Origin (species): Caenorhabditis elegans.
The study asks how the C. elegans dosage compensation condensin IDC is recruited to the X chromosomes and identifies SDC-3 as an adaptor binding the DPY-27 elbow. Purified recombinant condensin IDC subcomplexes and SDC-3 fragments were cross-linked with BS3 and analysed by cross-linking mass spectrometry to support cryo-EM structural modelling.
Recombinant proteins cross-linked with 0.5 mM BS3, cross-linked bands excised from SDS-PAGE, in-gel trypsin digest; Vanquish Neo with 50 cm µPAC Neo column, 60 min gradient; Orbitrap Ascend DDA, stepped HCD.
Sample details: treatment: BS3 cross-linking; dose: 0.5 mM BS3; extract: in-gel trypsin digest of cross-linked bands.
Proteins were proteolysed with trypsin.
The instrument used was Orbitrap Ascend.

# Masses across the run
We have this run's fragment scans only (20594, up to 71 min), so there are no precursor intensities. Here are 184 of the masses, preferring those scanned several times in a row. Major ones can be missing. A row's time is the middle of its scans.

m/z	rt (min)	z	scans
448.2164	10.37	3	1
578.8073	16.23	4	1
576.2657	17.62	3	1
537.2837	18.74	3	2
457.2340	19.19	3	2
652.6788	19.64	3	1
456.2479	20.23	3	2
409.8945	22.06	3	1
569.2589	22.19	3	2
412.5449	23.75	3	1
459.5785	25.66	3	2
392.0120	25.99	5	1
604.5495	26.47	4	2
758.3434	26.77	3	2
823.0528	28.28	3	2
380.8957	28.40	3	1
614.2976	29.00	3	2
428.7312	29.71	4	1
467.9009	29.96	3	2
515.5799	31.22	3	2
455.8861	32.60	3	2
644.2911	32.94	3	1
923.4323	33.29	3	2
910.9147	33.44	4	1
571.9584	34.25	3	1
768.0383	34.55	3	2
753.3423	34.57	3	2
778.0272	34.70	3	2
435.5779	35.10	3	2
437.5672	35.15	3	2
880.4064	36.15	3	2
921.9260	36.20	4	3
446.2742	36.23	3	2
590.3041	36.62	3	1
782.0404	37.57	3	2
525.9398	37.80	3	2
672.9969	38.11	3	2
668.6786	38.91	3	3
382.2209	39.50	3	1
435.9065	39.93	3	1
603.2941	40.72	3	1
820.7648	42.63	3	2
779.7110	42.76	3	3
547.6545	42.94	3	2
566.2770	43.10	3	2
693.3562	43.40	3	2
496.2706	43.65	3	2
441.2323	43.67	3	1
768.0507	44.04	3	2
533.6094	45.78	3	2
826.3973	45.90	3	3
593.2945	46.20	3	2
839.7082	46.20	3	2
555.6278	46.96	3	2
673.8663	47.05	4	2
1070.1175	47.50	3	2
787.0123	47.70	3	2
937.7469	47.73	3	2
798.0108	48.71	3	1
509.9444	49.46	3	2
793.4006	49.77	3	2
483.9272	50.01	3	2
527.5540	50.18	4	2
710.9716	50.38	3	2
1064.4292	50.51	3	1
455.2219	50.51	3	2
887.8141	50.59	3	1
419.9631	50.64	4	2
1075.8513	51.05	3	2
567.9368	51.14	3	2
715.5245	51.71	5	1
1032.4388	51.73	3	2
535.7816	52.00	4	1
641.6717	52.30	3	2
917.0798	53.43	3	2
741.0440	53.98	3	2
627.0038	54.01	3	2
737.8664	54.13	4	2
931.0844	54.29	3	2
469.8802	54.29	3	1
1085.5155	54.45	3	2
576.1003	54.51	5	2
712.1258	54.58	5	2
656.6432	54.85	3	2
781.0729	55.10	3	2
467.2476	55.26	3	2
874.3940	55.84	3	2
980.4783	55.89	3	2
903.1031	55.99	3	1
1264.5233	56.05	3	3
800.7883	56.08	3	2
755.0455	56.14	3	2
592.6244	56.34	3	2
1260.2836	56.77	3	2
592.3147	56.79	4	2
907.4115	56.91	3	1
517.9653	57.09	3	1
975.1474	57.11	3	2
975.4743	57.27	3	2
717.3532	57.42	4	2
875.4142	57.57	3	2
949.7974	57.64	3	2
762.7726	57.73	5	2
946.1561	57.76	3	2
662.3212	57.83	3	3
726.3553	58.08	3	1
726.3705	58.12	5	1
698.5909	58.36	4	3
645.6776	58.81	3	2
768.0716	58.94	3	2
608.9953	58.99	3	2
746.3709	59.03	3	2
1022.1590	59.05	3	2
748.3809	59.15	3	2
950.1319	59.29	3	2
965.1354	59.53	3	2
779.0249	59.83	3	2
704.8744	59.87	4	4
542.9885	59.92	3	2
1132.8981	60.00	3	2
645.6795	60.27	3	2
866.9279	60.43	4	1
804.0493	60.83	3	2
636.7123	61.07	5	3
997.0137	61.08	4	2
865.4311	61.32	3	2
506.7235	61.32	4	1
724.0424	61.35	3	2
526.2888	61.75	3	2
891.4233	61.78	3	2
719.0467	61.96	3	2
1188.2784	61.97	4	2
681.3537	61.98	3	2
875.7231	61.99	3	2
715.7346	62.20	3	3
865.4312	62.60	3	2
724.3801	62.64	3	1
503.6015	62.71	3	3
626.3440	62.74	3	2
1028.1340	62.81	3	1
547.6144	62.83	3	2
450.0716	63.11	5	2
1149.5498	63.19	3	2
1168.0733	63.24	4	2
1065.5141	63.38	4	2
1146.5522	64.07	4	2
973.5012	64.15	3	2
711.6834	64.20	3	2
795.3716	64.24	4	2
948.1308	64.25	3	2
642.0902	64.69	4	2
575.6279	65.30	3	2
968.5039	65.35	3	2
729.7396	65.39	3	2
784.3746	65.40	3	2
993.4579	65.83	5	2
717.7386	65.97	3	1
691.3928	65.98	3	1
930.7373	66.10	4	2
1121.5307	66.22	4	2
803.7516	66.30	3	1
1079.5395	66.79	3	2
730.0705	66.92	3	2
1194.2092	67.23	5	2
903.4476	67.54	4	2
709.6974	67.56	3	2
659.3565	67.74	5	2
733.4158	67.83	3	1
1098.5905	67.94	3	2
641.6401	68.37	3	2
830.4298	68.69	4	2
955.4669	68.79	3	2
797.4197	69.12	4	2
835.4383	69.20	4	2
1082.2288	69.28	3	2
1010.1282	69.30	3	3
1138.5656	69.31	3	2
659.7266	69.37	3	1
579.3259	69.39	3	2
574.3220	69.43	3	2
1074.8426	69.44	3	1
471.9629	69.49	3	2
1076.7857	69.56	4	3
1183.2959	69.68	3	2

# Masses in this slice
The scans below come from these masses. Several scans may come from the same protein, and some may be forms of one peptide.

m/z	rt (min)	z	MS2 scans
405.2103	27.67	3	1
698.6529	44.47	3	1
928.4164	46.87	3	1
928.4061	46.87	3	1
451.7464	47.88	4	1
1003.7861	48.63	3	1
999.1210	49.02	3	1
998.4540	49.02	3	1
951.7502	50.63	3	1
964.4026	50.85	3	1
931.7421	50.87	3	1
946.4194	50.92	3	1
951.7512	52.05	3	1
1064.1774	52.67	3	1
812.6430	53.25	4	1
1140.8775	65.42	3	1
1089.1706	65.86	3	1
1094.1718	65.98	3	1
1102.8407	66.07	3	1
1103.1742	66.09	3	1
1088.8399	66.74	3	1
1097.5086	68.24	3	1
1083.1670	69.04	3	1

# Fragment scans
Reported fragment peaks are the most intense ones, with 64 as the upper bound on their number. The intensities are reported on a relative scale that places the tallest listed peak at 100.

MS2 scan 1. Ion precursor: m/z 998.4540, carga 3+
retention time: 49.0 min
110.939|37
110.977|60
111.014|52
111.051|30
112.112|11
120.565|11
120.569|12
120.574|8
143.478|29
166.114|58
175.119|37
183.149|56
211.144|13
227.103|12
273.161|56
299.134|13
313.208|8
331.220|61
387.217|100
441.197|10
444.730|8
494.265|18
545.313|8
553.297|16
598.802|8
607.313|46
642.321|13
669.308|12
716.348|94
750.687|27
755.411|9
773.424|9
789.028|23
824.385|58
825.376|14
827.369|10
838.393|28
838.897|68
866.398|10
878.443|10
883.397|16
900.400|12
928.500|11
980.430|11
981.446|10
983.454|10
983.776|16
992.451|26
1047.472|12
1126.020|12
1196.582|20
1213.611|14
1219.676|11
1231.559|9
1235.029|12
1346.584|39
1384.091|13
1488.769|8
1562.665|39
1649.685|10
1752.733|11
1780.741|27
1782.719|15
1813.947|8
Suggested sequence: (+26.02)-ALTSDDDRPYADTDSMPEVDLDVDRR
ID confidence: more likely than not, 70%
Runners-up: none of these - less likely, 30%
From: Chromosome condensation protein dpy-27 (dpy-27, P48996), if the peptide is right
Ions assigned: 166.114 y2^2; 175.119 y1; 183.149 a2; 211.144 b2; 227.103 int. PE; 273.161 y4^2; 313.208 y2-H2O; 331.220 y2; 387.217 y6^2; 441.197 int. PEVD; 444.730 y7^2; 494.265 y8^2; 545.313 y4; 598.802 y10-NH3^2; 607.313 y10^2; 669.308 int. PEVDLD; 716.348 y12^2; 755.411 y6-H2O; 773.424 y6; 824.385 y14^2; 900.400 b8; 980.430 b9-NH3; 992.451 p-H2O^3; 1047.472 y18^2; 1196.582 y10-NH3; 1213.611 y10; 1231.559 b11; 1346.584 b12; 1562.665 b14; 1649.685 b15; 1752.733 a16; 1780.741 b16

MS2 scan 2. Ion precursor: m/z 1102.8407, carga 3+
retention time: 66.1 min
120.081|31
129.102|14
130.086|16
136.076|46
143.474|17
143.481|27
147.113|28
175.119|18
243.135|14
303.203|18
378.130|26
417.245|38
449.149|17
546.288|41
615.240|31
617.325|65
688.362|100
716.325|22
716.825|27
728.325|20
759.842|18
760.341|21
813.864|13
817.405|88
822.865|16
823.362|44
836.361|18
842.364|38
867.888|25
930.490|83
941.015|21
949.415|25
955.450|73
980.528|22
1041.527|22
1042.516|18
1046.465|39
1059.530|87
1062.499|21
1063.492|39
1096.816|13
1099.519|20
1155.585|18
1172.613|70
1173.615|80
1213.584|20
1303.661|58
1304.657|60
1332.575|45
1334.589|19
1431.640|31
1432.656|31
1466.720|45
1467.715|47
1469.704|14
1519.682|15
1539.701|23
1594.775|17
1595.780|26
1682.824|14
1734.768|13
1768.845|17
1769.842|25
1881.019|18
Suggested sequence: none found

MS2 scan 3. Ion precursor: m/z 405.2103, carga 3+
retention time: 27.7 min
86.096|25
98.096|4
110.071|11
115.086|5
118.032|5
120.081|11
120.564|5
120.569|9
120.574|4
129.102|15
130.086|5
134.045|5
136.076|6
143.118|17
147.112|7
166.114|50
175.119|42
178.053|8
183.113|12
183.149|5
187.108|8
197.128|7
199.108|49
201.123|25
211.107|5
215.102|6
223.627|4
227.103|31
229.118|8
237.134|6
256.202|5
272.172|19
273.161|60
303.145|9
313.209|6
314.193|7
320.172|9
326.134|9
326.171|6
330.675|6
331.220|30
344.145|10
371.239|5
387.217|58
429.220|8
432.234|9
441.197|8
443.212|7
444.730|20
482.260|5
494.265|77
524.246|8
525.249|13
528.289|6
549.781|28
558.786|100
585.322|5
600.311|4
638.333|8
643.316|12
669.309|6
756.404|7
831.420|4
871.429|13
Suggested sequence: PEVDLDVDRR
ID confidence: almost certain, 99%
From: Chromosome condensation protein dpy-27 (dpy-27, P48996)
Ions assigned: 86.096 immonium L/I; 166.114 y2^2; 175.119 y1; 187.108 int. VD-CO; 199.108 a2; 201.123 int. EV-CO; 211.107 int. EV-H2O; 215.102 int. VD; 223.627 y3^2; 227.103 b2; 229.118 int. EV; 273.161 y4^2; 313.209 y2-H2O; 314.193 y2-NH3; 326.134 int. EVD-H2O; 326.171 b3; 330.675 y5^2; 331.220 y2; 344.145 int. EVD; 387.217 y6^2; 429.220 y3-NH3; 441.197 b4; 443.212 int. VDLD; 444.730 y7^2; 494.265 y8^2; 528.289 y4-NH3; 549.781 y9-H2O^2; 558.786 y9^2; 643.316 y5-NH3; 669.309 b6; 756.404 y6-NH3; 871.429 y7-NH3

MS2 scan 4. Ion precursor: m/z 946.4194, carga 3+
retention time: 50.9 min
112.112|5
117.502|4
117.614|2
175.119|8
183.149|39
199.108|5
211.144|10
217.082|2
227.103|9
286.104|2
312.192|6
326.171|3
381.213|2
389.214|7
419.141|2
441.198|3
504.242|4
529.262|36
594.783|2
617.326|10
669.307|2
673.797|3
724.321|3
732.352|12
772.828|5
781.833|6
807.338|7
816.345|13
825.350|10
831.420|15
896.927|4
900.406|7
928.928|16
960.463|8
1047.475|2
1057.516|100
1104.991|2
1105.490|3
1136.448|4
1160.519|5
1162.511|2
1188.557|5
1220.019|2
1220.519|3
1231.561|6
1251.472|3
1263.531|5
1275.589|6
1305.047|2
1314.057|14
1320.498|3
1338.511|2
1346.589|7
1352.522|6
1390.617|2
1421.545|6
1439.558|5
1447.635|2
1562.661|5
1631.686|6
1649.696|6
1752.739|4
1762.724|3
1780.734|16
Suggested sequence: (+26.02)-ALTSDDDRPYADTDSMPEVDLDVDR
ID confidence: about even, 60%
Runners-up: none of these - about even, 40%
From: Chromosome condensation protein dpy-27 (dpy-27, P48996), if the peptide is right
Ions assigned: 175.119 y1; 183.149 a2; 199.108 int. PE-CO; 211.144 b2; 217.082 int. DT; 227.103 int. PE; 312.192 b3; 326.171 int. PEV; 381.213 b4-H2O; 389.214 y3; 419.141 int. TSDD; 441.198 int. PEVD; 504.242 y4; 529.262 y9^2; 594.783 y10^2; 617.326 y5; 669.307 int. PEVDLD; 673.797 b12^2; 724.321 b13^2; 732.352 y6; 772.828 b14-H2O^2; 781.833 b14^2; 816.345 b15-H2O^2; 825.350 b15^2; 831.420 y7; 900.406 b8; 960.463 y8; 1047.475 y18^2; 1057.516 y9; 1104.991 y19^2; 1105.490 y19^2 M+1; 1160.519 b10; 1162.511 y20^2; 1188.557 y10; 1220.019 y21^2; 1220.519 y21^2 M+1; 1231.561 b11; 1263.531 y22^2; 1275.589 y11; 1305.047 y23-H2O^2; 1314.057 y23^2; 1346.589 b12; 1390.617 y12; 1447.635 b13; 1562.661 b14; 1631.686 b15-H2O; 1649.696 b15; 1752.739 a16; 1762.724 b16-H2O; 1780.734 b16

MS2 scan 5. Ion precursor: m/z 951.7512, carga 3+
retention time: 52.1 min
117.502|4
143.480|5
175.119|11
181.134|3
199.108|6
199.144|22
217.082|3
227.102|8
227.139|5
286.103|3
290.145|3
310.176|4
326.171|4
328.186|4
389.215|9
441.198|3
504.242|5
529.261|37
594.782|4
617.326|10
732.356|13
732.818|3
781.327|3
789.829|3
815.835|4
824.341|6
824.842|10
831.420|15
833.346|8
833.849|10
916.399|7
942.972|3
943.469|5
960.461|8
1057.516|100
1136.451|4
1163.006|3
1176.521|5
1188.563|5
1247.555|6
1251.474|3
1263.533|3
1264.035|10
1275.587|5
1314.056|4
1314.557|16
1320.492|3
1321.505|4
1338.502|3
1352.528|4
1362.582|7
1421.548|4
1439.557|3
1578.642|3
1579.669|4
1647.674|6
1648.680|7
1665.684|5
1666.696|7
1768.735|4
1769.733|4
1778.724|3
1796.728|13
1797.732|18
Suggested sequence: (+42.01)-ALTSDDDRPYADTDSMPEVDLDVDR
ID confidence: more likely than not, 70%
Runners-up: none of these - less likely, 30%
From: Chromosome condensation protein dpy-27 (dpy-27, P48996), if the peptide is right
Ions assigned: 175.119 y1; 199.108 int. PE-CO; 199.144 a2; 217.082 int. DT; 227.102 int. PE; 227.139 b2; 290.145 y2; 310.176 b3-H2O; 326.171 int. PEV; 328.186 b3; 389.215 y3; 441.198 int. PEVD; 504.242 y4; 529.261 y9^2; 594.782 y10^2; 617.326 y5; 732.356 y6; 789.829 b14^2; 824.341 b15-H2O^2; 824.842 b15-H2O^2 M+1; 831.420 y7; 833.346 b15^2; 833.849 b15^2 M+1; 916.399 b8; 960.461 y8; 1057.516 y9; 1176.521 b10; 1188.563 y10; 1247.555 b11; 1263.533 y22^2; 1275.587 y11; 1314.056 y23^2; 1362.582 b12; 1578.642 b14; 1647.674 b15-H2O; 1648.680 b15-H2O M+1; 1665.684 b15; 1666.696 b15 M+1; 1768.735 a16; 1769.733 a16 M+1; 1778.724 b16-H2O; 1796.728 b16; 1797.732 b16 M+1

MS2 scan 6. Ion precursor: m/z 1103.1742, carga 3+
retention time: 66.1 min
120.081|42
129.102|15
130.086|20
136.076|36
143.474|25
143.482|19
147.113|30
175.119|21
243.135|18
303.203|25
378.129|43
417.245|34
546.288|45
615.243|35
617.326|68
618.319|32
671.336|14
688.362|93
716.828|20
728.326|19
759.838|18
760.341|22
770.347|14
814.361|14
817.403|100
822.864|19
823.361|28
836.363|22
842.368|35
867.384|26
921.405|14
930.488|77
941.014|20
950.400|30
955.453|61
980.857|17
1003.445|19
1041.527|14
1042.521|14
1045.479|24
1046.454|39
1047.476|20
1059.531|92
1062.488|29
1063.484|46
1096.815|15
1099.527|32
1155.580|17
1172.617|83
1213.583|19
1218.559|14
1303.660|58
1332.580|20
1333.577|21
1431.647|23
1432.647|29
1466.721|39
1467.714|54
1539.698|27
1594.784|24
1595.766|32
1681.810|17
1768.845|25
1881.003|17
Suggested sequence: no peptide assigned

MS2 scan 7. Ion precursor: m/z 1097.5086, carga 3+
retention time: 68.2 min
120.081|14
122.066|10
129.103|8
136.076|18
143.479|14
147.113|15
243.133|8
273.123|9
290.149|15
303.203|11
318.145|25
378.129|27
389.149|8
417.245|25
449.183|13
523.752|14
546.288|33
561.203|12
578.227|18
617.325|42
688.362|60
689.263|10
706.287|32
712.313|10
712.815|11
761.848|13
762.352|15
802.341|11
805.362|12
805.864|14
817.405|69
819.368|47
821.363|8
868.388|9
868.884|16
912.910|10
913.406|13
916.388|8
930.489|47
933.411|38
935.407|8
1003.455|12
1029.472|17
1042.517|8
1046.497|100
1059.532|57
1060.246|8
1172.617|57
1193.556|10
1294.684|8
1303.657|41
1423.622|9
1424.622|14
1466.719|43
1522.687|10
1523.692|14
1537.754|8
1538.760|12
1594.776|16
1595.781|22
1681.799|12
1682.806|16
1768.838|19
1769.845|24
Suggested sequence: (+26.02)-QYMEQLNIFDDVSSGAYMLELEAAENGVK
ID confidence: more likely than not, 80%
Runners-up: none of these - less likely, 20%
From: Chromosome condensation protein dpy-27 (dpy-27, P48996), if the peptide is right
Ions assigned: 120.081 immonium F; 129.103 y1-H2O; 136.076 immonium Y; 147.113 y1; 243.133 int. LE; 290.149 a2; 303.203 y3; 318.145 b2; 378.129 int. FDD; 389.149 int. MEQ; 417.245 y4; 449.183 b3; 546.288 y5; 561.203 b4-NH3; 578.227 b4; 617.325 y6; 688.362 y7; 689.263 b5-NH3; 706.287 b5; 802.341 b6-NH3; 817.405 y8; 819.368 b6; 916.388 b7-NH3; 930.489 y9; 933.411 b7; 1029.472 b8-NH3; 1046.497 b8; 1059.532 y10; 1172.617 y11; 1193.556 b9; 1303.657 y12; 1423.622 b11; 1424.622 b11 M+1; 1466.719 y13; 1522.687 b12; 1523.692 b12 M+1; 1537.754 y14; 1538.760 y14 M+1; 1594.776 y15; 1595.781 y15 M+1; 1681.799 y16; 1682.806 y16 M+1; 1768.838 y17; 1769.845 y17 M+1

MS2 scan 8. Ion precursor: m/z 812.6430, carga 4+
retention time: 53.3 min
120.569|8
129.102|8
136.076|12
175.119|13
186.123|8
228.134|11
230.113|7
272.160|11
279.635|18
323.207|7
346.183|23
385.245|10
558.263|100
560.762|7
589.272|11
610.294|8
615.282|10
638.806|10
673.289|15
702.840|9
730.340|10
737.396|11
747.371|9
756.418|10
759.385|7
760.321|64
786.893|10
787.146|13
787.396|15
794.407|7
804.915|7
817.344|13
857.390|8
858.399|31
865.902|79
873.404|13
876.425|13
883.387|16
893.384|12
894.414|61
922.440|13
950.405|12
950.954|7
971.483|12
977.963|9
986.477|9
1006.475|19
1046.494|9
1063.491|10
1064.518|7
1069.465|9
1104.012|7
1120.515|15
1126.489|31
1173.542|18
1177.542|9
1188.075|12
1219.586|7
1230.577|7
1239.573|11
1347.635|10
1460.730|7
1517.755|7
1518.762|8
Suggested sequence: YDEKEDLLNVQIPPK(+57.02)YEDQISDPDGNR
ID confidence: less likely, 20%
Runners-up: YDEKEDLLNVQIPPKYED(+57.02)QISDPDGNR - less likely, 10%; YDEKEDLLNVQIPPKYE(+57.02)DQISDPDGNR - less likely, 10%; none of these - about even, 60%
These differ only in where the modification sits.
From: Chromosome condensation protein dpy-27 (dpy-27, P48996), if the peptide is right
Ions assigned (best match): 136.076 immonium Y; 175.119 y1; 228.134 int. LN; 279.635 y5^2; 346.183 y3; 558.263 y5; 560.762 b9^2; 610.294 b10^2; 673.289 y6; 760.321 y7; 873.404 y8; 893.384 b7; 894.414 y15^2; 950.954 y16^2; 1006.475 b8; 1064.518 y18^2; 1120.515 b9; 1188.075 b19^2; 1219.586 b10; 1347.635 b11; 1460.730 b12

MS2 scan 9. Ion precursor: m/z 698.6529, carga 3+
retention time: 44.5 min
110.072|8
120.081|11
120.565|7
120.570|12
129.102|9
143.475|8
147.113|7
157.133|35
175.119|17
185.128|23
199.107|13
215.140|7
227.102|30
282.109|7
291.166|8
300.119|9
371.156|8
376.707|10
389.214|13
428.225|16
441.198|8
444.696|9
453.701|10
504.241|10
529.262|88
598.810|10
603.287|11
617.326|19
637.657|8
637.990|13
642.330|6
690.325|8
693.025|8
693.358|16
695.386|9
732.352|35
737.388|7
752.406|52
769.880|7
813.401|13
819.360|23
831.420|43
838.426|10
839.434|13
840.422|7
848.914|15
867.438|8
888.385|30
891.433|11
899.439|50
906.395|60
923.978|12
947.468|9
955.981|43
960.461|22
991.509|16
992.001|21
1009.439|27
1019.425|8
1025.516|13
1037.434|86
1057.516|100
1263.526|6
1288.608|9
Suggested sequence: RPYADTDSMPEVDLDVDR
ID confidence: almost certain, 99%
From: Chromosome condensation protein dpy-27 (dpy-27, P48996)
Ions assigned: 175.119 y1; 199.107 int. PE-CO; 227.102 int. PE; 389.214 y3; 441.198 int. PEVD; 444.696 b8-H2O^2; 453.701 b8^2; 504.241 y4; 529.262 y9^2; 603.287 b5; 617.326 y5; 732.352 y6; 819.360 b7; 831.420 y7; 888.385 b8-H2O; 906.395 b8; 960.461 y8; 1009.439 a9; 1019.425 b9-H2O; 1037.434 b9; 1057.516 y9; 1263.526 b11

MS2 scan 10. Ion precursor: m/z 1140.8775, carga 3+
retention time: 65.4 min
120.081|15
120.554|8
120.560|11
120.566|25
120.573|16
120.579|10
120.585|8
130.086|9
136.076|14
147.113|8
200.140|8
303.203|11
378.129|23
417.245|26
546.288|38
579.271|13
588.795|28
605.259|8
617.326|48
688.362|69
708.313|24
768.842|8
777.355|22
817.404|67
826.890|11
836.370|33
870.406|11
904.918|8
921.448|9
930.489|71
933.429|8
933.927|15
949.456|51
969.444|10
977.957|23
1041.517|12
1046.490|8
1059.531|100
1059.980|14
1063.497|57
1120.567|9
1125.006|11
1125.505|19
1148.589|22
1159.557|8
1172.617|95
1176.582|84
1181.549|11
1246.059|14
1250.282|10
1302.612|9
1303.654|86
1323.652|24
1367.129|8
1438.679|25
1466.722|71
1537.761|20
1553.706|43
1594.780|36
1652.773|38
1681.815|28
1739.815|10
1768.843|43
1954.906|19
Suggested sequence: RQYMEQLNIFDDVSSGAYMLELEAAENGVK
ID confidence: almost certain, 99%
From: Chromosome condensation protein dpy-27 (dpy-27, P48996)
Ions assigned: 120.081 immonium F; 130.086 y1-NH3; 136.076 immonium Y; 147.113 y1; 303.203 y3; 378.129 int. FDD; 417.245 y4; 546.288 y5; 579.271 b4; 588.795 b9^2; 617.326 y6; 688.362 y7; 708.313 b5; 768.842 b12-NH3^2; 777.355 b12^2; 817.404 y8; 826.890 b13^2; 836.370 b6; 870.406 b14^2; 904.918 b15-H2O^2; 930.489 y9; 933.429 b16-H2O^2; 933.927 b16-NH3^2; 949.456 b7; 969.444 b17-NH3^2; 977.957 b17^2; 1041.517 y10-H2O; 1059.531 y10; 1063.497 b8; 1125.006 b19^2; 1125.505 b19^2 M+1; 1148.589 a9; 1159.557 b9-NH3; 1172.617 y11; 1176.582 b9; 1181.549 b20^2; 1246.059 b21^2; 1302.612 b22^2; 1303.654 y12; 1323.652 b10; 1367.129 b23^2; 1438.679 b11; 1466.722 y13; 1537.761 y14; 1553.706 b12; 1594.780 y15; 1652.773 b13; 1681.815 y16; 1739.815 b14; 1768.843 y17; 1954.906 b17

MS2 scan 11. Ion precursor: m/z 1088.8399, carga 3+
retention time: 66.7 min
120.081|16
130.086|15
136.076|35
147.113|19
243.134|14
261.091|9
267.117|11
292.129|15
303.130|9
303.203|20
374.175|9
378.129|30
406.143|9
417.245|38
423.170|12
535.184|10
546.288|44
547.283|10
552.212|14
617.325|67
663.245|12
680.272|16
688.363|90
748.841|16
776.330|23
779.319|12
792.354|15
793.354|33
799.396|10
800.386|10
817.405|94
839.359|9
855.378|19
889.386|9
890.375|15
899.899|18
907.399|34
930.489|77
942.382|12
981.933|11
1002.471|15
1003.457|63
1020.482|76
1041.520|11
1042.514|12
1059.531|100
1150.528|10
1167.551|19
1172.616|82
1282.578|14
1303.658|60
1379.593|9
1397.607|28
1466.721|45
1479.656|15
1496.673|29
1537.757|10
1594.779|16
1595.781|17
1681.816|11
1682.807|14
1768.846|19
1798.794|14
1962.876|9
Against scan 10, the neutral mass is about 156.11 Da lighter. Recurring here: that scan's y10, y11, y12, y13, y14, y15, y16 and y17. Shifted by that mass: that scan's b5 to 552.212 (b4 here), b6 to 680.272 (b5 here), b7 to 793.354 (b6 here), b8 to 907.399 (b7 here), b9 to 1020.482 (b8 here).
Suggested sequence: QYMEQLNIFDDVSSGAYMLELEAAENGVK
ID confidence: almost certain, 99%
From: Chromosome condensation protein dpy-27 (dpy-27, P48996)
Ions assigned: 120.081 immonium F; 130.086 y1-NH3; 136.076 immonium Y; 147.113 y1; 243.134 int. LE; 261.091 int. ME; 292.129 b2; 303.130 int. SSGA; 303.203 y3; 374.175 int. MLE; 378.129 int. FDD; 406.143 b3-NH3; 417.245 y4; 423.170 b3; 535.184 b4-NH3; 546.288 y5; 552.212 b4; 617.325 y6; 663.245 b5-NH3; 680.272 b5; 688.363 y7; 776.330 b6-NH3; 793.354 b6; 799.396 y8-H2O; 800.386 y8-NH3; 817.405 y8; 889.386 b7-H2O; 890.375 b7-NH3; 907.399 b7; 930.489 y9; 1002.471 b8-H2O; 1003.457 b8-NH3; 1020.482 b8; 1041.520 y10-H2O; 1042.514 y10-NH3; 1059.531 y10; 1150.528 b9-NH3; 1167.551 b9; 1172.616 y11; 1282.578 b10; 1303.658 y12; 1379.593 b11-H2O; 1397.607 b11; 1466.721 y13; 1479.656 b12-NH3; 1496.673 b12; 1537.757 y14; 1594.779 y15; 1595.781 y15 M+1; 1681.816 y16; 1682.807 y16 M+1; 1768.846 y17; 1798.794 b16

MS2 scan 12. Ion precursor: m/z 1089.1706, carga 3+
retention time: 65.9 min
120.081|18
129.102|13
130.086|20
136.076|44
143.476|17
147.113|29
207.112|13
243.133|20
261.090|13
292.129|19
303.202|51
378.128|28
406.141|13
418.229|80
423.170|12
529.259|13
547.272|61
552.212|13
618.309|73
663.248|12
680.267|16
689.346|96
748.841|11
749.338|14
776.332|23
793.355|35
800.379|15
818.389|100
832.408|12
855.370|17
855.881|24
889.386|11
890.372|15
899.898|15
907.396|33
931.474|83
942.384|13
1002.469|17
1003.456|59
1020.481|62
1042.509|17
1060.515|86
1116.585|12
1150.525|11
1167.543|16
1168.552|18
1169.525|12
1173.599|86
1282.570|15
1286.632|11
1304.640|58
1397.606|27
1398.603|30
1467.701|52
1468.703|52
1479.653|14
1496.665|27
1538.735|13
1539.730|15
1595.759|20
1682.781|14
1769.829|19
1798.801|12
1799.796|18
Relative to scan 11, the neutral mass is about 0.99 Da heavier. Recurring here: that scan's b8, b9, b10, b11, b12, b16, y1 and y3. Shifted by that mass: scan 11's y4 to 418.229, y5 to 547.272, y6 to 618.309, y7 to 689.346, y8 to 818.389.
Suggested sequence: QYMEQLNIFDDVSSGAYMLELEAAEN(+0.98)GVK
ID confidence: almost certain, 99%
From: Chromosome condensation protein dpy-27 (dpy-27, P48996)
Ions assigned: 120.081 immonium F; 129.102 y1-H2O; 130.086 y1-NH3; 136.076 immonium Y; 147.113 y1; 243.133 int. LE; 261.090 int. ME; 292.129 b2; 303.202 y3; 378.128 int. FDD; 406.141 b3-NH3; 418.229 y4; 423.170 b3; 529.259 y5-H2O; 547.272 y5; 552.212 b4; 618.309 y6; 663.248 b5-NH3; 680.267 b5; 689.346 y7; 776.332 b6-NH3; 793.355 b6; 800.379 y8-H2O; 818.389 y8; 889.386 b7-H2O; 890.372 b7-NH3; 907.396 b7; 931.474 y9; 1002.469 b8-H2O; 1003.456 b8-NH3; 1020.481 b8; 1042.509 y10-H2O; 1060.515 y10; 1150.525 b9-NH3; 1167.543 b9; 1168.552 b9 M+1; 1173.599 y11; 1282.570 b10; 1286.632 y12-H2O; 1304.640 y12; 1397.606 b11; 1398.603 b11 M+1; 1467.701 y13; 1468.703 y13 M+1; 1479.653 b12-NH3; 1496.665 b12; 1538.735 y14; 1539.730 y14 M+1; 1595.759 y15; 1682.781 y16; 1769.829 y17; 1798.801 b16; 1799.796 b16 M+1

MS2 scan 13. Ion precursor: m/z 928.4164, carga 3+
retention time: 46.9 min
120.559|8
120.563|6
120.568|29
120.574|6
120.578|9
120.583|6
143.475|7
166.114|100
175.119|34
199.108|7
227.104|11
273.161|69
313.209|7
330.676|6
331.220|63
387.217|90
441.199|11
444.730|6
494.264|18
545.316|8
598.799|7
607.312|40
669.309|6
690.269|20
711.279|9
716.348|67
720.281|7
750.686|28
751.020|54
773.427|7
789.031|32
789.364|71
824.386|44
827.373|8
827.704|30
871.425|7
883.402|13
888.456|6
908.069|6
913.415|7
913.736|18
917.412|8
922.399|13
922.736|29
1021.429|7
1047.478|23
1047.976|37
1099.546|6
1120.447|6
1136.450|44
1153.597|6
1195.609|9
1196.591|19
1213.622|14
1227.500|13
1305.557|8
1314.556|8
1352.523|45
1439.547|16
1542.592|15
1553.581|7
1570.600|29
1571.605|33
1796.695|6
Compared with scan 3, this peptide measures about 1569.62 Da heavier. Recurring here: that scan's y1, y2, y2^2, y4^2, y5^2, y6^2, y7^2 and y8^2. Moved by the same mass: that scan's b2 to 1796.695 (b16 here).
Suggested sequence: TSDDDRPYADTDSMPEVDLDVDRR
ID confidence: highly likely, 90%
From: Chromosome condensation protein dpy-27 (dpy-27, P48996)
Ions assigned: 166.114 y2^2; 175.119 y1; 199.108 int. PE-CO; 227.104 int. PE; 273.161 y4^2; 313.209 y2-H2O; 330.676 y5^2; 331.220 y2; 387.217 y6^2; 441.199 int. PEVD; 444.730 y7^2; 494.264 y8^2; 545.316 y4; 598.799 y10-NH3^2; 607.312 y10^2; 669.309 int. PEVDLD; 690.269 b6; 711.279 b13-H2O^2; 716.348 y12^2; 720.281 b13^2; 773.427 y6; 824.386 y14^2; 827.373 y21^3; 871.425 y7-NH3; 888.456 y7; 917.412 y16^2; 922.399 p-H2O^3; 922.736 p-NH3^3; 1021.429 b9; 1047.478 y18^2; 1047.976 y18^2 M+1; 1099.546 y9-NH3; 1136.450 b10; 1195.609 y10-H2O; 1196.591 y10-NH3; 1213.622 y10; 1352.523 b12; 1439.547 b13; 1542.592 a14; 1553.581 b14-NH3; 1570.600 b14; 1571.605 b14 M+1; 1796.695 b16

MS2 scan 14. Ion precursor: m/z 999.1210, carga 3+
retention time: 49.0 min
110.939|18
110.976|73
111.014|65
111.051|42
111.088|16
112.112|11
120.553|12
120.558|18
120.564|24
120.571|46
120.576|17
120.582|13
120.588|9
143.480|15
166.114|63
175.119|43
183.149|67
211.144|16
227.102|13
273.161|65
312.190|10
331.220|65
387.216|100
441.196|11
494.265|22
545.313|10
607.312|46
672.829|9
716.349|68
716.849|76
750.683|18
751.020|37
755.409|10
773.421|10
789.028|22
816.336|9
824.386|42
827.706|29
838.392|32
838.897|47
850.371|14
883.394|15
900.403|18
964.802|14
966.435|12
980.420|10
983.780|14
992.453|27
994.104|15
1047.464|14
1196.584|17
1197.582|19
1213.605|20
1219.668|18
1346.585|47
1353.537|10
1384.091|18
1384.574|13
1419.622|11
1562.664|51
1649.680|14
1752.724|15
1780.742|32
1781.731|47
Suggested sequence: (+28.03)-ALTSDDDRPYADTDSMPEVDLDVDRR
ID confidence: about even, 40%
Runners-up: none of these - about even, 60%
From: Chromosome condensation protein dpy-27 (dpy-27, P48996), if the peptide is right
Ions assigned: 166.114 y2^2; 175.119 y1; 273.161 y4^2; 331.220 y2; 387.216 y6^2; 441.196 int. PEVD; 494.265 y8^2; 545.313 y4; 607.312 y10^2; 672.829 y11^2; 716.349 y12^2; 716.849 y12^2 M+1; 755.409 y6-H2O; 773.421 y6; 824.386 y14^2; 1047.464 y18^2; 1196.584 y10-NH3; 1197.582 y10-NH3 M+1; 1213.605 y10

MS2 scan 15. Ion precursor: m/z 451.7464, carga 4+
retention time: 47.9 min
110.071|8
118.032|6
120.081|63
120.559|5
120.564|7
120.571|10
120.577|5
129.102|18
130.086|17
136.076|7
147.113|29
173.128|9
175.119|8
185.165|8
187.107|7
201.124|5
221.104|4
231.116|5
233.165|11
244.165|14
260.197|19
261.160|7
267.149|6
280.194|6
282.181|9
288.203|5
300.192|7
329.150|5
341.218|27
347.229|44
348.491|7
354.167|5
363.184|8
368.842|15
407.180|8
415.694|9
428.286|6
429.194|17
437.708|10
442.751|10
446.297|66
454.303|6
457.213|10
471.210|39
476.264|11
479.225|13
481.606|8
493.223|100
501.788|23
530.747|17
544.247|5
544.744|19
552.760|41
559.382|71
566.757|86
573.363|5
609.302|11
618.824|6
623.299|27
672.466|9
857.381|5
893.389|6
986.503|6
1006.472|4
Suggested sequence: YDEKEDLLNVQIPPK isolated at M+3
ID confidence: highly likely, 85%
Runners-up: none of these - less likely, 15%
From: Chromosome condensation protein dpy-27 (dpy-27, P48996)
Ions assigned: 129.102 y1-H2O; 130.086 y1-NH3; 136.076 immonium Y; 147.113 y1; 244.165 y2; 341.218 y3; 454.303 y4; 893.389 b7; 1006.472 b8

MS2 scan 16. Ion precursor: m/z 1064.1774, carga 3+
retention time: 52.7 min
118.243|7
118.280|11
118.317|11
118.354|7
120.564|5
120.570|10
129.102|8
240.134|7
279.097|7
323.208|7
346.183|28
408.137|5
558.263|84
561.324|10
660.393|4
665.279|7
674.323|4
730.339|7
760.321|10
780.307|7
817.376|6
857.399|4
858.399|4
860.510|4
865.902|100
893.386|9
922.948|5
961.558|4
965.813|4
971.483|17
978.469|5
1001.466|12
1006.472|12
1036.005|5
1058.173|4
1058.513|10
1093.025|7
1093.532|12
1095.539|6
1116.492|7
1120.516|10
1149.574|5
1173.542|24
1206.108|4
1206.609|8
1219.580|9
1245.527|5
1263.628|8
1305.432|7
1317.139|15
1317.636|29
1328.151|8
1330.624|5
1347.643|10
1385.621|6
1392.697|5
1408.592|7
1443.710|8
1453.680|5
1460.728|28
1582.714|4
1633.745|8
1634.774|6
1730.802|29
Suggested sequence: YDEKEDLLNVQIPPKYEDQISDPDGNR
ID confidence: almost certain, 99%
From: Chromosome condensation protein dpy-27 (dpy-27, P48996)
Ions assigned: 279.097 b2; 323.208 int. PPK; 346.183 y3; 408.137 b3; 558.263 y5; 665.279 b5; 674.323 b11^2; 730.339 int. PPKYED; 760.321 y7; 780.307 b6; 817.376 y14^2; 857.399 y15-NH3^2; 865.902 y15^2; 893.386 b7; 971.483 y25^3; 1001.466 y9; 1006.472 b8; 1036.005 y18^2; 1058.173 p-H2O^3; 1058.513 p-NH3^3; 1093.025 y19^2; 1093.532 y19^2 M+1; 1095.539 b18^2; 1116.492 y10; 1120.516 b9; 1149.574 y20^2; 1206.108 y21^2; 1206.609 y21^2 M+1; 1219.580 b10; 1245.527 y11; 1263.628 y22^2; 1317.139 b22^2; 1317.636 b22^2 M+1; 1328.151 y23^2; 1330.624 b11-NH3; 1347.643 b11; 1408.592 y12; 1443.710 b12-NH3; 1460.728 b12; 1633.745 y14; 1730.802 y15

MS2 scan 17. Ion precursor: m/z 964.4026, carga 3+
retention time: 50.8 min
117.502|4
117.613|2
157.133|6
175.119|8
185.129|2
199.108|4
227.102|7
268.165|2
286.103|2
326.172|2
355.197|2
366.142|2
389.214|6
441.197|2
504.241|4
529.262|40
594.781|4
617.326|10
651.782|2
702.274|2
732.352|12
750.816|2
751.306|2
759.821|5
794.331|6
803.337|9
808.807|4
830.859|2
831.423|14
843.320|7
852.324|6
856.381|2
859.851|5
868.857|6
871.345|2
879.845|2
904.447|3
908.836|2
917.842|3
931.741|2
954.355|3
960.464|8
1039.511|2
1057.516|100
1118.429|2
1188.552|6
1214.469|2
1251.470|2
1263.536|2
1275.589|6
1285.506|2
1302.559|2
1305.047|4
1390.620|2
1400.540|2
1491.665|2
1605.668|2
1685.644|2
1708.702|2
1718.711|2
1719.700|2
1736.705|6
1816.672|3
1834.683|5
Against scan 9, this peptide measures about 797.25 Da heavier. The peaks in common include scan 9's y3, y4, y5, y6, y7, y8, y9 and y9^2. Shifted by that mass, divided by the ion's charge: scan 9's b5 to 1400.540 (b12 here), b8^2 to 852.324 (b15^2 here), b9 to 1834.683 (b16 here).
Suggested sequence: ALT(+79.97)SDDDRPYADTDSMPEVDLDVDR
ID confidence: highly likely, 95%
From: Chromosome condensation protein dpy-27 (dpy-27, P48996)
Ions assigned: 157.133 a2; 175.119 y1; 185.129 b2; 199.108 int. PE-CO; 227.102 int. PE; 268.165 b3-H3PO4; 326.172 int. PEV; 355.197 b4-H3PO4; 366.142 b3; 389.214 y3; 441.197 int. PEVD; 504.241 y4; 529.262 y9^2; 594.781 y10^2; 617.326 y5; 651.782 b12-H3PO4^2; 732.352 y6; 759.821 b14-H3PO4^2; 803.337 b15-H3PO4^2; 808.807 b14^2; 830.859 y15-NH3^2; 831.423 y7; 843.320 b15-H2O^2; 852.324 b15^2; 856.381 b8-H3PO4; 868.857 b16-H3PO4^2; 908.836 b16-H2O^2; 917.842 b16^2; 931.741 p-H3PO4^3; 954.355 b8; 960.464 y8; 1039.511 y9-H2O; 1057.516 y9; 1188.552 y10; 1214.469 b10; 1263.536 y22^2; 1275.589 y11; 1285.506 b11; 1302.559 b12-H3PO4; 1305.047 y23-H3PO4^2; 1390.620 y12; 1400.540 b12; 1491.665 y13; 1605.668 b15-H3PO4; 1685.644 b15-H2O; 1736.705 b16-H3PO4; 1816.672 b16-H2O; 1834.683 b16

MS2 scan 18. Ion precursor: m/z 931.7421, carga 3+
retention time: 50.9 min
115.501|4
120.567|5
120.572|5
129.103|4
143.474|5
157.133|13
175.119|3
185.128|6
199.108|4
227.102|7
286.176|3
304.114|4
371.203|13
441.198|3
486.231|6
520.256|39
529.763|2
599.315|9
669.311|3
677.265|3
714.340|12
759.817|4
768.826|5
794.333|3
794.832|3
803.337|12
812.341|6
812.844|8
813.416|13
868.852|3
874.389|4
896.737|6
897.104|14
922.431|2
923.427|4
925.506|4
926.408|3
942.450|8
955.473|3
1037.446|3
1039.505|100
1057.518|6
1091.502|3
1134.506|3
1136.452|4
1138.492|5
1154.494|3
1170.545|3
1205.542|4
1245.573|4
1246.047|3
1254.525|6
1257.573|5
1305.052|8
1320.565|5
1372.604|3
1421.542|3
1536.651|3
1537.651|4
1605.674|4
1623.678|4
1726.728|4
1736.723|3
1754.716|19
Suggested sequence: ALTSDDDRPYADTDSMPEVDLDVD(-18.01)R
ID confidence: highly likely, 85%
Runners-up: none of these - less likely, 15%
From: Chromosome condensation protein dpy-27 (dpy-27, P48996)
Ions assigned: 157.133 a2; 175.119 y1; 185.128 b2; 199.108 int. PE-CO; 227.102 int. PE; 286.176 b3; 304.114 int. TSD; 371.203 y3; 441.198 int. PEVD; 486.231 y4; 520.256 y9^2; 599.315 y5; 669.311 int. PEVDLD; 714.340 y6; 759.817 b14-H2O^2; 768.826 b14^2; 803.337 b15-H2O^2; 812.341 b15^2; 812.844 b15^2 M+1; 813.416 y7; 868.852 b16-H2O^2; 874.389 b8; 942.450 y8; 1039.505 y9; 1134.506 b10; 1154.494 b21^2; 1170.545 y10; 1205.542 b11; 1254.525 y22^2; 1257.573 y11; 1305.052 y23^2; 1320.565 b12; 1372.604 y12; 1536.651 b14; 1537.651 b14 M+1; 1605.674 b15-H2O; 1623.678 b15; 1726.728 a16; 1754.716 b16

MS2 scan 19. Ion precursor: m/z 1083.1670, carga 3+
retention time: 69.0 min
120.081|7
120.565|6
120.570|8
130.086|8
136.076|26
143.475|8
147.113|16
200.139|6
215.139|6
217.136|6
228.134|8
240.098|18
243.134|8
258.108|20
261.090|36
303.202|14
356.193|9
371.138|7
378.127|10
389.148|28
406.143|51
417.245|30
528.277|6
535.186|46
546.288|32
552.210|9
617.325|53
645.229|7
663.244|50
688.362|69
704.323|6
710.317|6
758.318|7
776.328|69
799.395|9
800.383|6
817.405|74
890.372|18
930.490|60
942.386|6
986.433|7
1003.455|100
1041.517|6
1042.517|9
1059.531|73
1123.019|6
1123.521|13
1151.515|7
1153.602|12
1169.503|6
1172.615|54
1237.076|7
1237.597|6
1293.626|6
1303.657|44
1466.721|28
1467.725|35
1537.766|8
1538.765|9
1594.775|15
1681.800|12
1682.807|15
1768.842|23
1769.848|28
Relative to scan 11, the neutral mass is about 17.02 Da lighter. Shared peaks include scan 11's y10, y11, y12, y13, y14, y15, y16 and y17. Shifted by that mass: scan 11's b3 to 406.143, b4 to 535.186, b5 to 663.244, b6 to 776.328, b7 to 890.372.
Suggested sequence: (-17.03)-QYMEQLNIFDDVSSGAYMLELEAAENGVK
ID confidence: almost certain, 99%
From: Chromosome condensation protein dpy-27 (dpy-27, P48996)
Ions assigned: 120.081 immonium F; 130.086 y1-NH3; 136.076 immonium Y; 147.113 y1; 200.139 int. LN-CO; 215.139 int. LE-CO; 228.134 int. LN; 240.098 int. EQ-H2O; 243.134 int. LE; 258.108 int. EQ; 261.090 int. ME; 303.202 y3; 356.193 int. QLN; 371.138 int. MEQ-H2O; 378.127 int. FDD; 389.148 int. MEQ; 406.143 b3; 417.245 y4; 528.277 y5-H2O; 535.186 b4; 546.288 y5; 552.210 int. YMEQ; 617.325 y6; 645.229 b5-H2O; 663.244 b5; 688.362 y7; 758.318 b6-H2O; 776.328 b6; 799.395 y8-H2O; 800.383 y8-NH3; 817.405 y8; 890.372 b7; 930.490 y9; 986.433 b8-NH3; 1003.455 b8; 1041.517 y10-H2O; 1059.531 y10; 1123.019 y21^2; 1123.521 y21^2 M+1; 1172.615 y11; 1303.657 y12; 1466.721 y13; 1467.725 y13 M+1; 1537.766 y14; 1538.765 y14 M+1; 1594.775 y15; 1681.800 y16; 1682.807 y16 M+1; 1768.842 y17; 1769.848 y17 M+1

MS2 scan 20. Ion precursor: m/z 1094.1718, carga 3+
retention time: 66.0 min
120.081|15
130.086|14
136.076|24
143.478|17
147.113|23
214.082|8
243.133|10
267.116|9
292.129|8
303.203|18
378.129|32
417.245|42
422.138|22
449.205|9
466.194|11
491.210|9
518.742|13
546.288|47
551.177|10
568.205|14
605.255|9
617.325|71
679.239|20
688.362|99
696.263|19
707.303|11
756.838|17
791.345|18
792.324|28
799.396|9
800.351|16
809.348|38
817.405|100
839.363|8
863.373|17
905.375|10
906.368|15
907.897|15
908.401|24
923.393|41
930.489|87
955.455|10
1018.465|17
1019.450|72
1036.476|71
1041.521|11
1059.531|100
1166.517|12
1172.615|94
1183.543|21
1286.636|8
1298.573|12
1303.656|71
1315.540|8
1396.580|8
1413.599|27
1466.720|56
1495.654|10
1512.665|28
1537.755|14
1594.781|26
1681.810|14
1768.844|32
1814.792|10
Against scan 11, the neutral mass is about 16.00 Da heavier. The peaks in common include scan 11's y10, y11, y12, y13, y14, y15, y16 and y17. Moved by the same mass: scan 11's b4 to 568.205, b5 to 696.263, b6 to 809.348, b7 to 923.393, b8 to 1036.476.
Suggested sequence: QYM(+15.99)EQLNIFDDVSSGAYMLELEAAENGVK
ID confidence: almost certain, 99%
From: Chromosome condensation protein dpy-27 (dpy-27, P48996)
Ions assigned: 120.081 immonium F; 130.086 y1-NH3; 136.076 immonium Y; 147.113 y1; 243.133 int. LE; 292.129 b2; 303.203 y3; 378.129 int. FDD; 417.245 y4; 422.138 b3-NH3; 491.210 int. IFDD; 546.288 y5; 551.177 b4-NH3; 568.205 b4; 617.325 y6; 679.239 b5-NH3; 688.362 y7; 696.263 b5; 791.345 b6-H2O; 792.324 b6-NH3; 799.396 y8-H2O; 809.348 b6; 817.405 y8; 905.375 b7-H2O; 906.368 b7-NH3; 923.393 b7; 930.489 y9; 1018.465 b8-H2O; 1019.450 b8-NH3; 1036.476 b8; 1041.521 y10-H2O; 1059.531 y10; 1166.517 b9-NH3; 1172.615 y11; 1183.543 b9; 1286.636 y12-NH3; 1298.573 b10; 1303.656 y12; 1396.580 b11-NH3; 1413.599 b11; 1466.720 y13; 1512.665 b12; 1537.755 y14; 1594.781 y15; 1681.810 y16; 1768.844 y17; 1814.792 b16

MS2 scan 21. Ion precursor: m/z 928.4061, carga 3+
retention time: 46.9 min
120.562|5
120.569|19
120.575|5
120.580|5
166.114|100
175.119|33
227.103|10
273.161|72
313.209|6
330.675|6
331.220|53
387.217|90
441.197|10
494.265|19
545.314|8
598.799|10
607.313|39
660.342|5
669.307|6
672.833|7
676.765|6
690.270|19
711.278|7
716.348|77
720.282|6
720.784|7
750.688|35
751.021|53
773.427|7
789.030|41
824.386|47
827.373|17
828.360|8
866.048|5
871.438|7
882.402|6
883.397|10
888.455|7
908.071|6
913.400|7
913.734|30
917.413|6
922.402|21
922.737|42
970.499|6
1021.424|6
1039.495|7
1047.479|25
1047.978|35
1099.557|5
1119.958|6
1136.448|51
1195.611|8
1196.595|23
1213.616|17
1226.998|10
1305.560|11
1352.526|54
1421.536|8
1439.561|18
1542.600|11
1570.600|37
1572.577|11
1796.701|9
The same precursor as scan 13 and at about the same time. Recurring here: that scan's y8^2, y10, y10^2, y12^2, y14^2, y16^2, y18^2 and y21^3.
Suggested sequence: TSDDDRPYADTDSMPEVDLDVDRR
ID confidence: almost certain, 99%
From: Chromosome condensation protein dpy-27 (dpy-27, P48996)
Ions assigned: 166.114 y2^2; 175.119 y1; 227.103 int. PE; 273.161 y4^2; 313.209 y2-H2O; 330.675 y5^2; 331.220 y2; 387.217 y6^2; 441.197 int. PEVD; 494.265 y8^2; 545.314 y4; 598.799 y10-NH3^2; 607.313 y10^2; 660.342 y5; 669.307 int. PEVDLD; 672.833 y11^2; 676.765 b12^2; 690.270 b6; 711.278 b13-H2O^2; 716.348 y12^2; 720.282 b13^2; 720.784 b13^2 M+1; 773.427 y6; 824.386 y14^2; 827.373 y21^3; 888.455 y7; 917.413 y16^2; 922.402 p-H2O^3; 922.737 p-NH3^3; 970.499 y8-NH3; 1021.424 b9; 1047.479 y18^2; 1047.978 y18^2 M+1; 1119.958 b20^2; 1136.448 b10; 1195.611 y10-H2O; 1196.595 y10-NH3; 1213.616 y10; 1226.998 b22^2; 1352.526 b12; 1421.536 b13-H2O; 1439.561 b13; 1542.600 a14; 1570.600 b14; 1796.701 b16

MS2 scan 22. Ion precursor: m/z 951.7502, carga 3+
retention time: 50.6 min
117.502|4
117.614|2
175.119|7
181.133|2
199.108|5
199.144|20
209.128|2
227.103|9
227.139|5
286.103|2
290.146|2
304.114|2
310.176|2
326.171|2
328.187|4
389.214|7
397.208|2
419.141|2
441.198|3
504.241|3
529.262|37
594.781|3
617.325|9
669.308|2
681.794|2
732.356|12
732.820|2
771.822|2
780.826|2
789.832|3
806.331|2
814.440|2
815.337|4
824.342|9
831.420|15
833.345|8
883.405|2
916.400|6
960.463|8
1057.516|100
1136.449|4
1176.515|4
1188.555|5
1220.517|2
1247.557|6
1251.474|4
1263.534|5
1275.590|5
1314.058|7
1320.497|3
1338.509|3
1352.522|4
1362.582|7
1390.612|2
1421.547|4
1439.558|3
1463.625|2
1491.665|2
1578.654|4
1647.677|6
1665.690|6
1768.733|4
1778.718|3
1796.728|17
Relative to scan 17, this peptide measures about 37.96 Da lighter. Shared peaks include that scan's y9, y9^2, y10, y10^2, y11, y12, y13 and y22^2. Moved by the same mass: scan 17's b3 to 328.187, b8 to 916.400, b10 to 1176.515, b11 to 1247.557, b12 to 1362.582.
Suggested sequence: (+42.01)-ALTSDDDRPYADTDSMPEVDLDVDR
ID confidence: more likely than not, 70%
Runners-up: none of these - less likely, 30%
From: Chromosome condensation protein dpy-27 (dpy-27, P48996), if the peptide is right
Ions assigned: 175.119 y1; 199.108 int. PE-CO; 199.144 a2; 209.128 b2-H2O; 227.103 int. PE; 227.139 b2; 286.103 int. TSD-H2O; 290.146 y2; 304.114 int. TSD; 310.176 b3-H2O; 326.171 int. PEV; 328.187 b3; 389.214 y3; 397.208 b4-H2O; 419.141 int. TSDD; 441.198 int. PEVD; 504.241 y4; 529.262 y9^2; 594.781 y10^2; 617.325 y5; 669.308 int. PEVDLD; 681.794 b12^2; 732.356 y6; 780.826 b14-H2O^2; 789.832 b14^2; 824.342 b15-H2O^2; 831.420 y7; 833.345 b15^2; 916.400 b8; 960.463 y8; 1057.516 y9; 1176.515 b10; 1188.555 y10; 1247.557 b11; 1263.534 y22^2; 1275.590 y11; 1314.058 y23^2; 1362.582 b12; 1390.612 y12; 1463.625 b13; 1491.665 y13; 1578.654 b14; 1647.677 b15-H2O; 1665.690 b15; 1768.733 a16; 1778.718 b16-H2O; 1796.728 b16

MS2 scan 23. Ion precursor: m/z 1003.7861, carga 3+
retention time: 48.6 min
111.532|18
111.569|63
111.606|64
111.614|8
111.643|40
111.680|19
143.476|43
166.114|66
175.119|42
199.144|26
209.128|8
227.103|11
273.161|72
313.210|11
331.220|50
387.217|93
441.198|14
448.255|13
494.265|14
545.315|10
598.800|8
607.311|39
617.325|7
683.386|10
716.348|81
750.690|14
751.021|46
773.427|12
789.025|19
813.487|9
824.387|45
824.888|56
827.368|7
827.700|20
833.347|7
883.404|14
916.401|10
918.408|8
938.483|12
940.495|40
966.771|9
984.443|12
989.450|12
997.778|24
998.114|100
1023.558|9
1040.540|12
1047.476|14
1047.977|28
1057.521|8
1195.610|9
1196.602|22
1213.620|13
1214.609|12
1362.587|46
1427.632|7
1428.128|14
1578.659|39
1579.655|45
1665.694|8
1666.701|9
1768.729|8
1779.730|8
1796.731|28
Suggested sequence: unidentified

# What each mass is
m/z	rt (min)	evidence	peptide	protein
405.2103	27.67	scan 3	PEVDLDVDRR	dpy-27
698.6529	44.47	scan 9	RPYADTDSMPEVDLDVDR	dpy-27
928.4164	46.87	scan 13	TSDDDRPYADTDSMPEVDLDVDRR	dpy-27
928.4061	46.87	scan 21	TSDDDRPYADTDSMPEVDLDVDRR	dpy-27
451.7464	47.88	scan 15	YDEKEDLLNVQIPPK isolated at M+3	dpy-27
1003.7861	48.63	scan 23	no label	-
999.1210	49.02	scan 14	(+28.03)-ALTSDDDRPYADTDSMPEVDLDVDRR (only a guess)	dpy-27, if the peptide is right
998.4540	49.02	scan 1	(+26.02)-ALTSDDDRPYADTDSMPEVDLDVDRR (uncertain)	dpy-27, if the peptide is right
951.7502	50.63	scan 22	(+42.01)-ALTSDDDRPYADTDSMPEVDLDVDR (uncertain)	dpy-27, if the peptide is right
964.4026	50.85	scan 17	ALT(+79.97)SDDDRPYADTDSMPEVDLDVDR	dpy-27
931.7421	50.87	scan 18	ALTSDDDRPYADTDSMPEVDLDVD(-18.01)R	dpy-27
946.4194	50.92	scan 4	(+26.02)-ALTSDDDRPYADTDSMPEVDLDVDR (uncertain)	dpy-27, if the peptide is right
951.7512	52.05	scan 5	(+42.01)-ALTSDDDRPYADTDSMPEVDLDVDR (uncertain)	dpy-27, if the peptide is right
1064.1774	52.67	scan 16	YDEKEDLLNVQIPPKYEDQISDPDGNR	dpy-27
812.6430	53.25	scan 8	YDEKEDLLNVQIPPK(+57.02)YEDQISDPDGNR (only a guess)	dpy-27, if the peptide is right
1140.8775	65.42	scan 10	RQYMEQLNIFDDVSSGAYMLELEAAENGVK	dpy-27
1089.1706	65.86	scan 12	QYMEQLNIFDDVSSGAYMLELEAAEN(+0.98)GVK	dpy-27
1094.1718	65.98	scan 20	QYM(+15.99)EQLNIFDDVSSGAYMLELEAAENGVK	dpy-27
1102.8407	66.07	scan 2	no label	-
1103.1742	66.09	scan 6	no label	-
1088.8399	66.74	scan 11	QYMEQLNIFDDVSSGAYMLELEAAENGVK	dpy-27
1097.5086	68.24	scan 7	(+26.02)-QYMEQLNIFDDVSSGAYMLELEAAENGVK (uncertain)	dpy-27, if the peptide is right
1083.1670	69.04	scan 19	(-17.03)-QYMEQLNIFDDVSSGAYMLELEAAENGVK	dpy-27

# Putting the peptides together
- Scans 3, 9, 10, 11, 12, 13, 15, 16, 17, 18, 19, 20 and 21: 8 peptides of Chromosome condensation protein dpy-27 (dpy-27, P48996). These scans cover residues 8-90 of its 1469 residues. Scans 1, 4, 5, 7, 8, 14 and 22 may belong here too.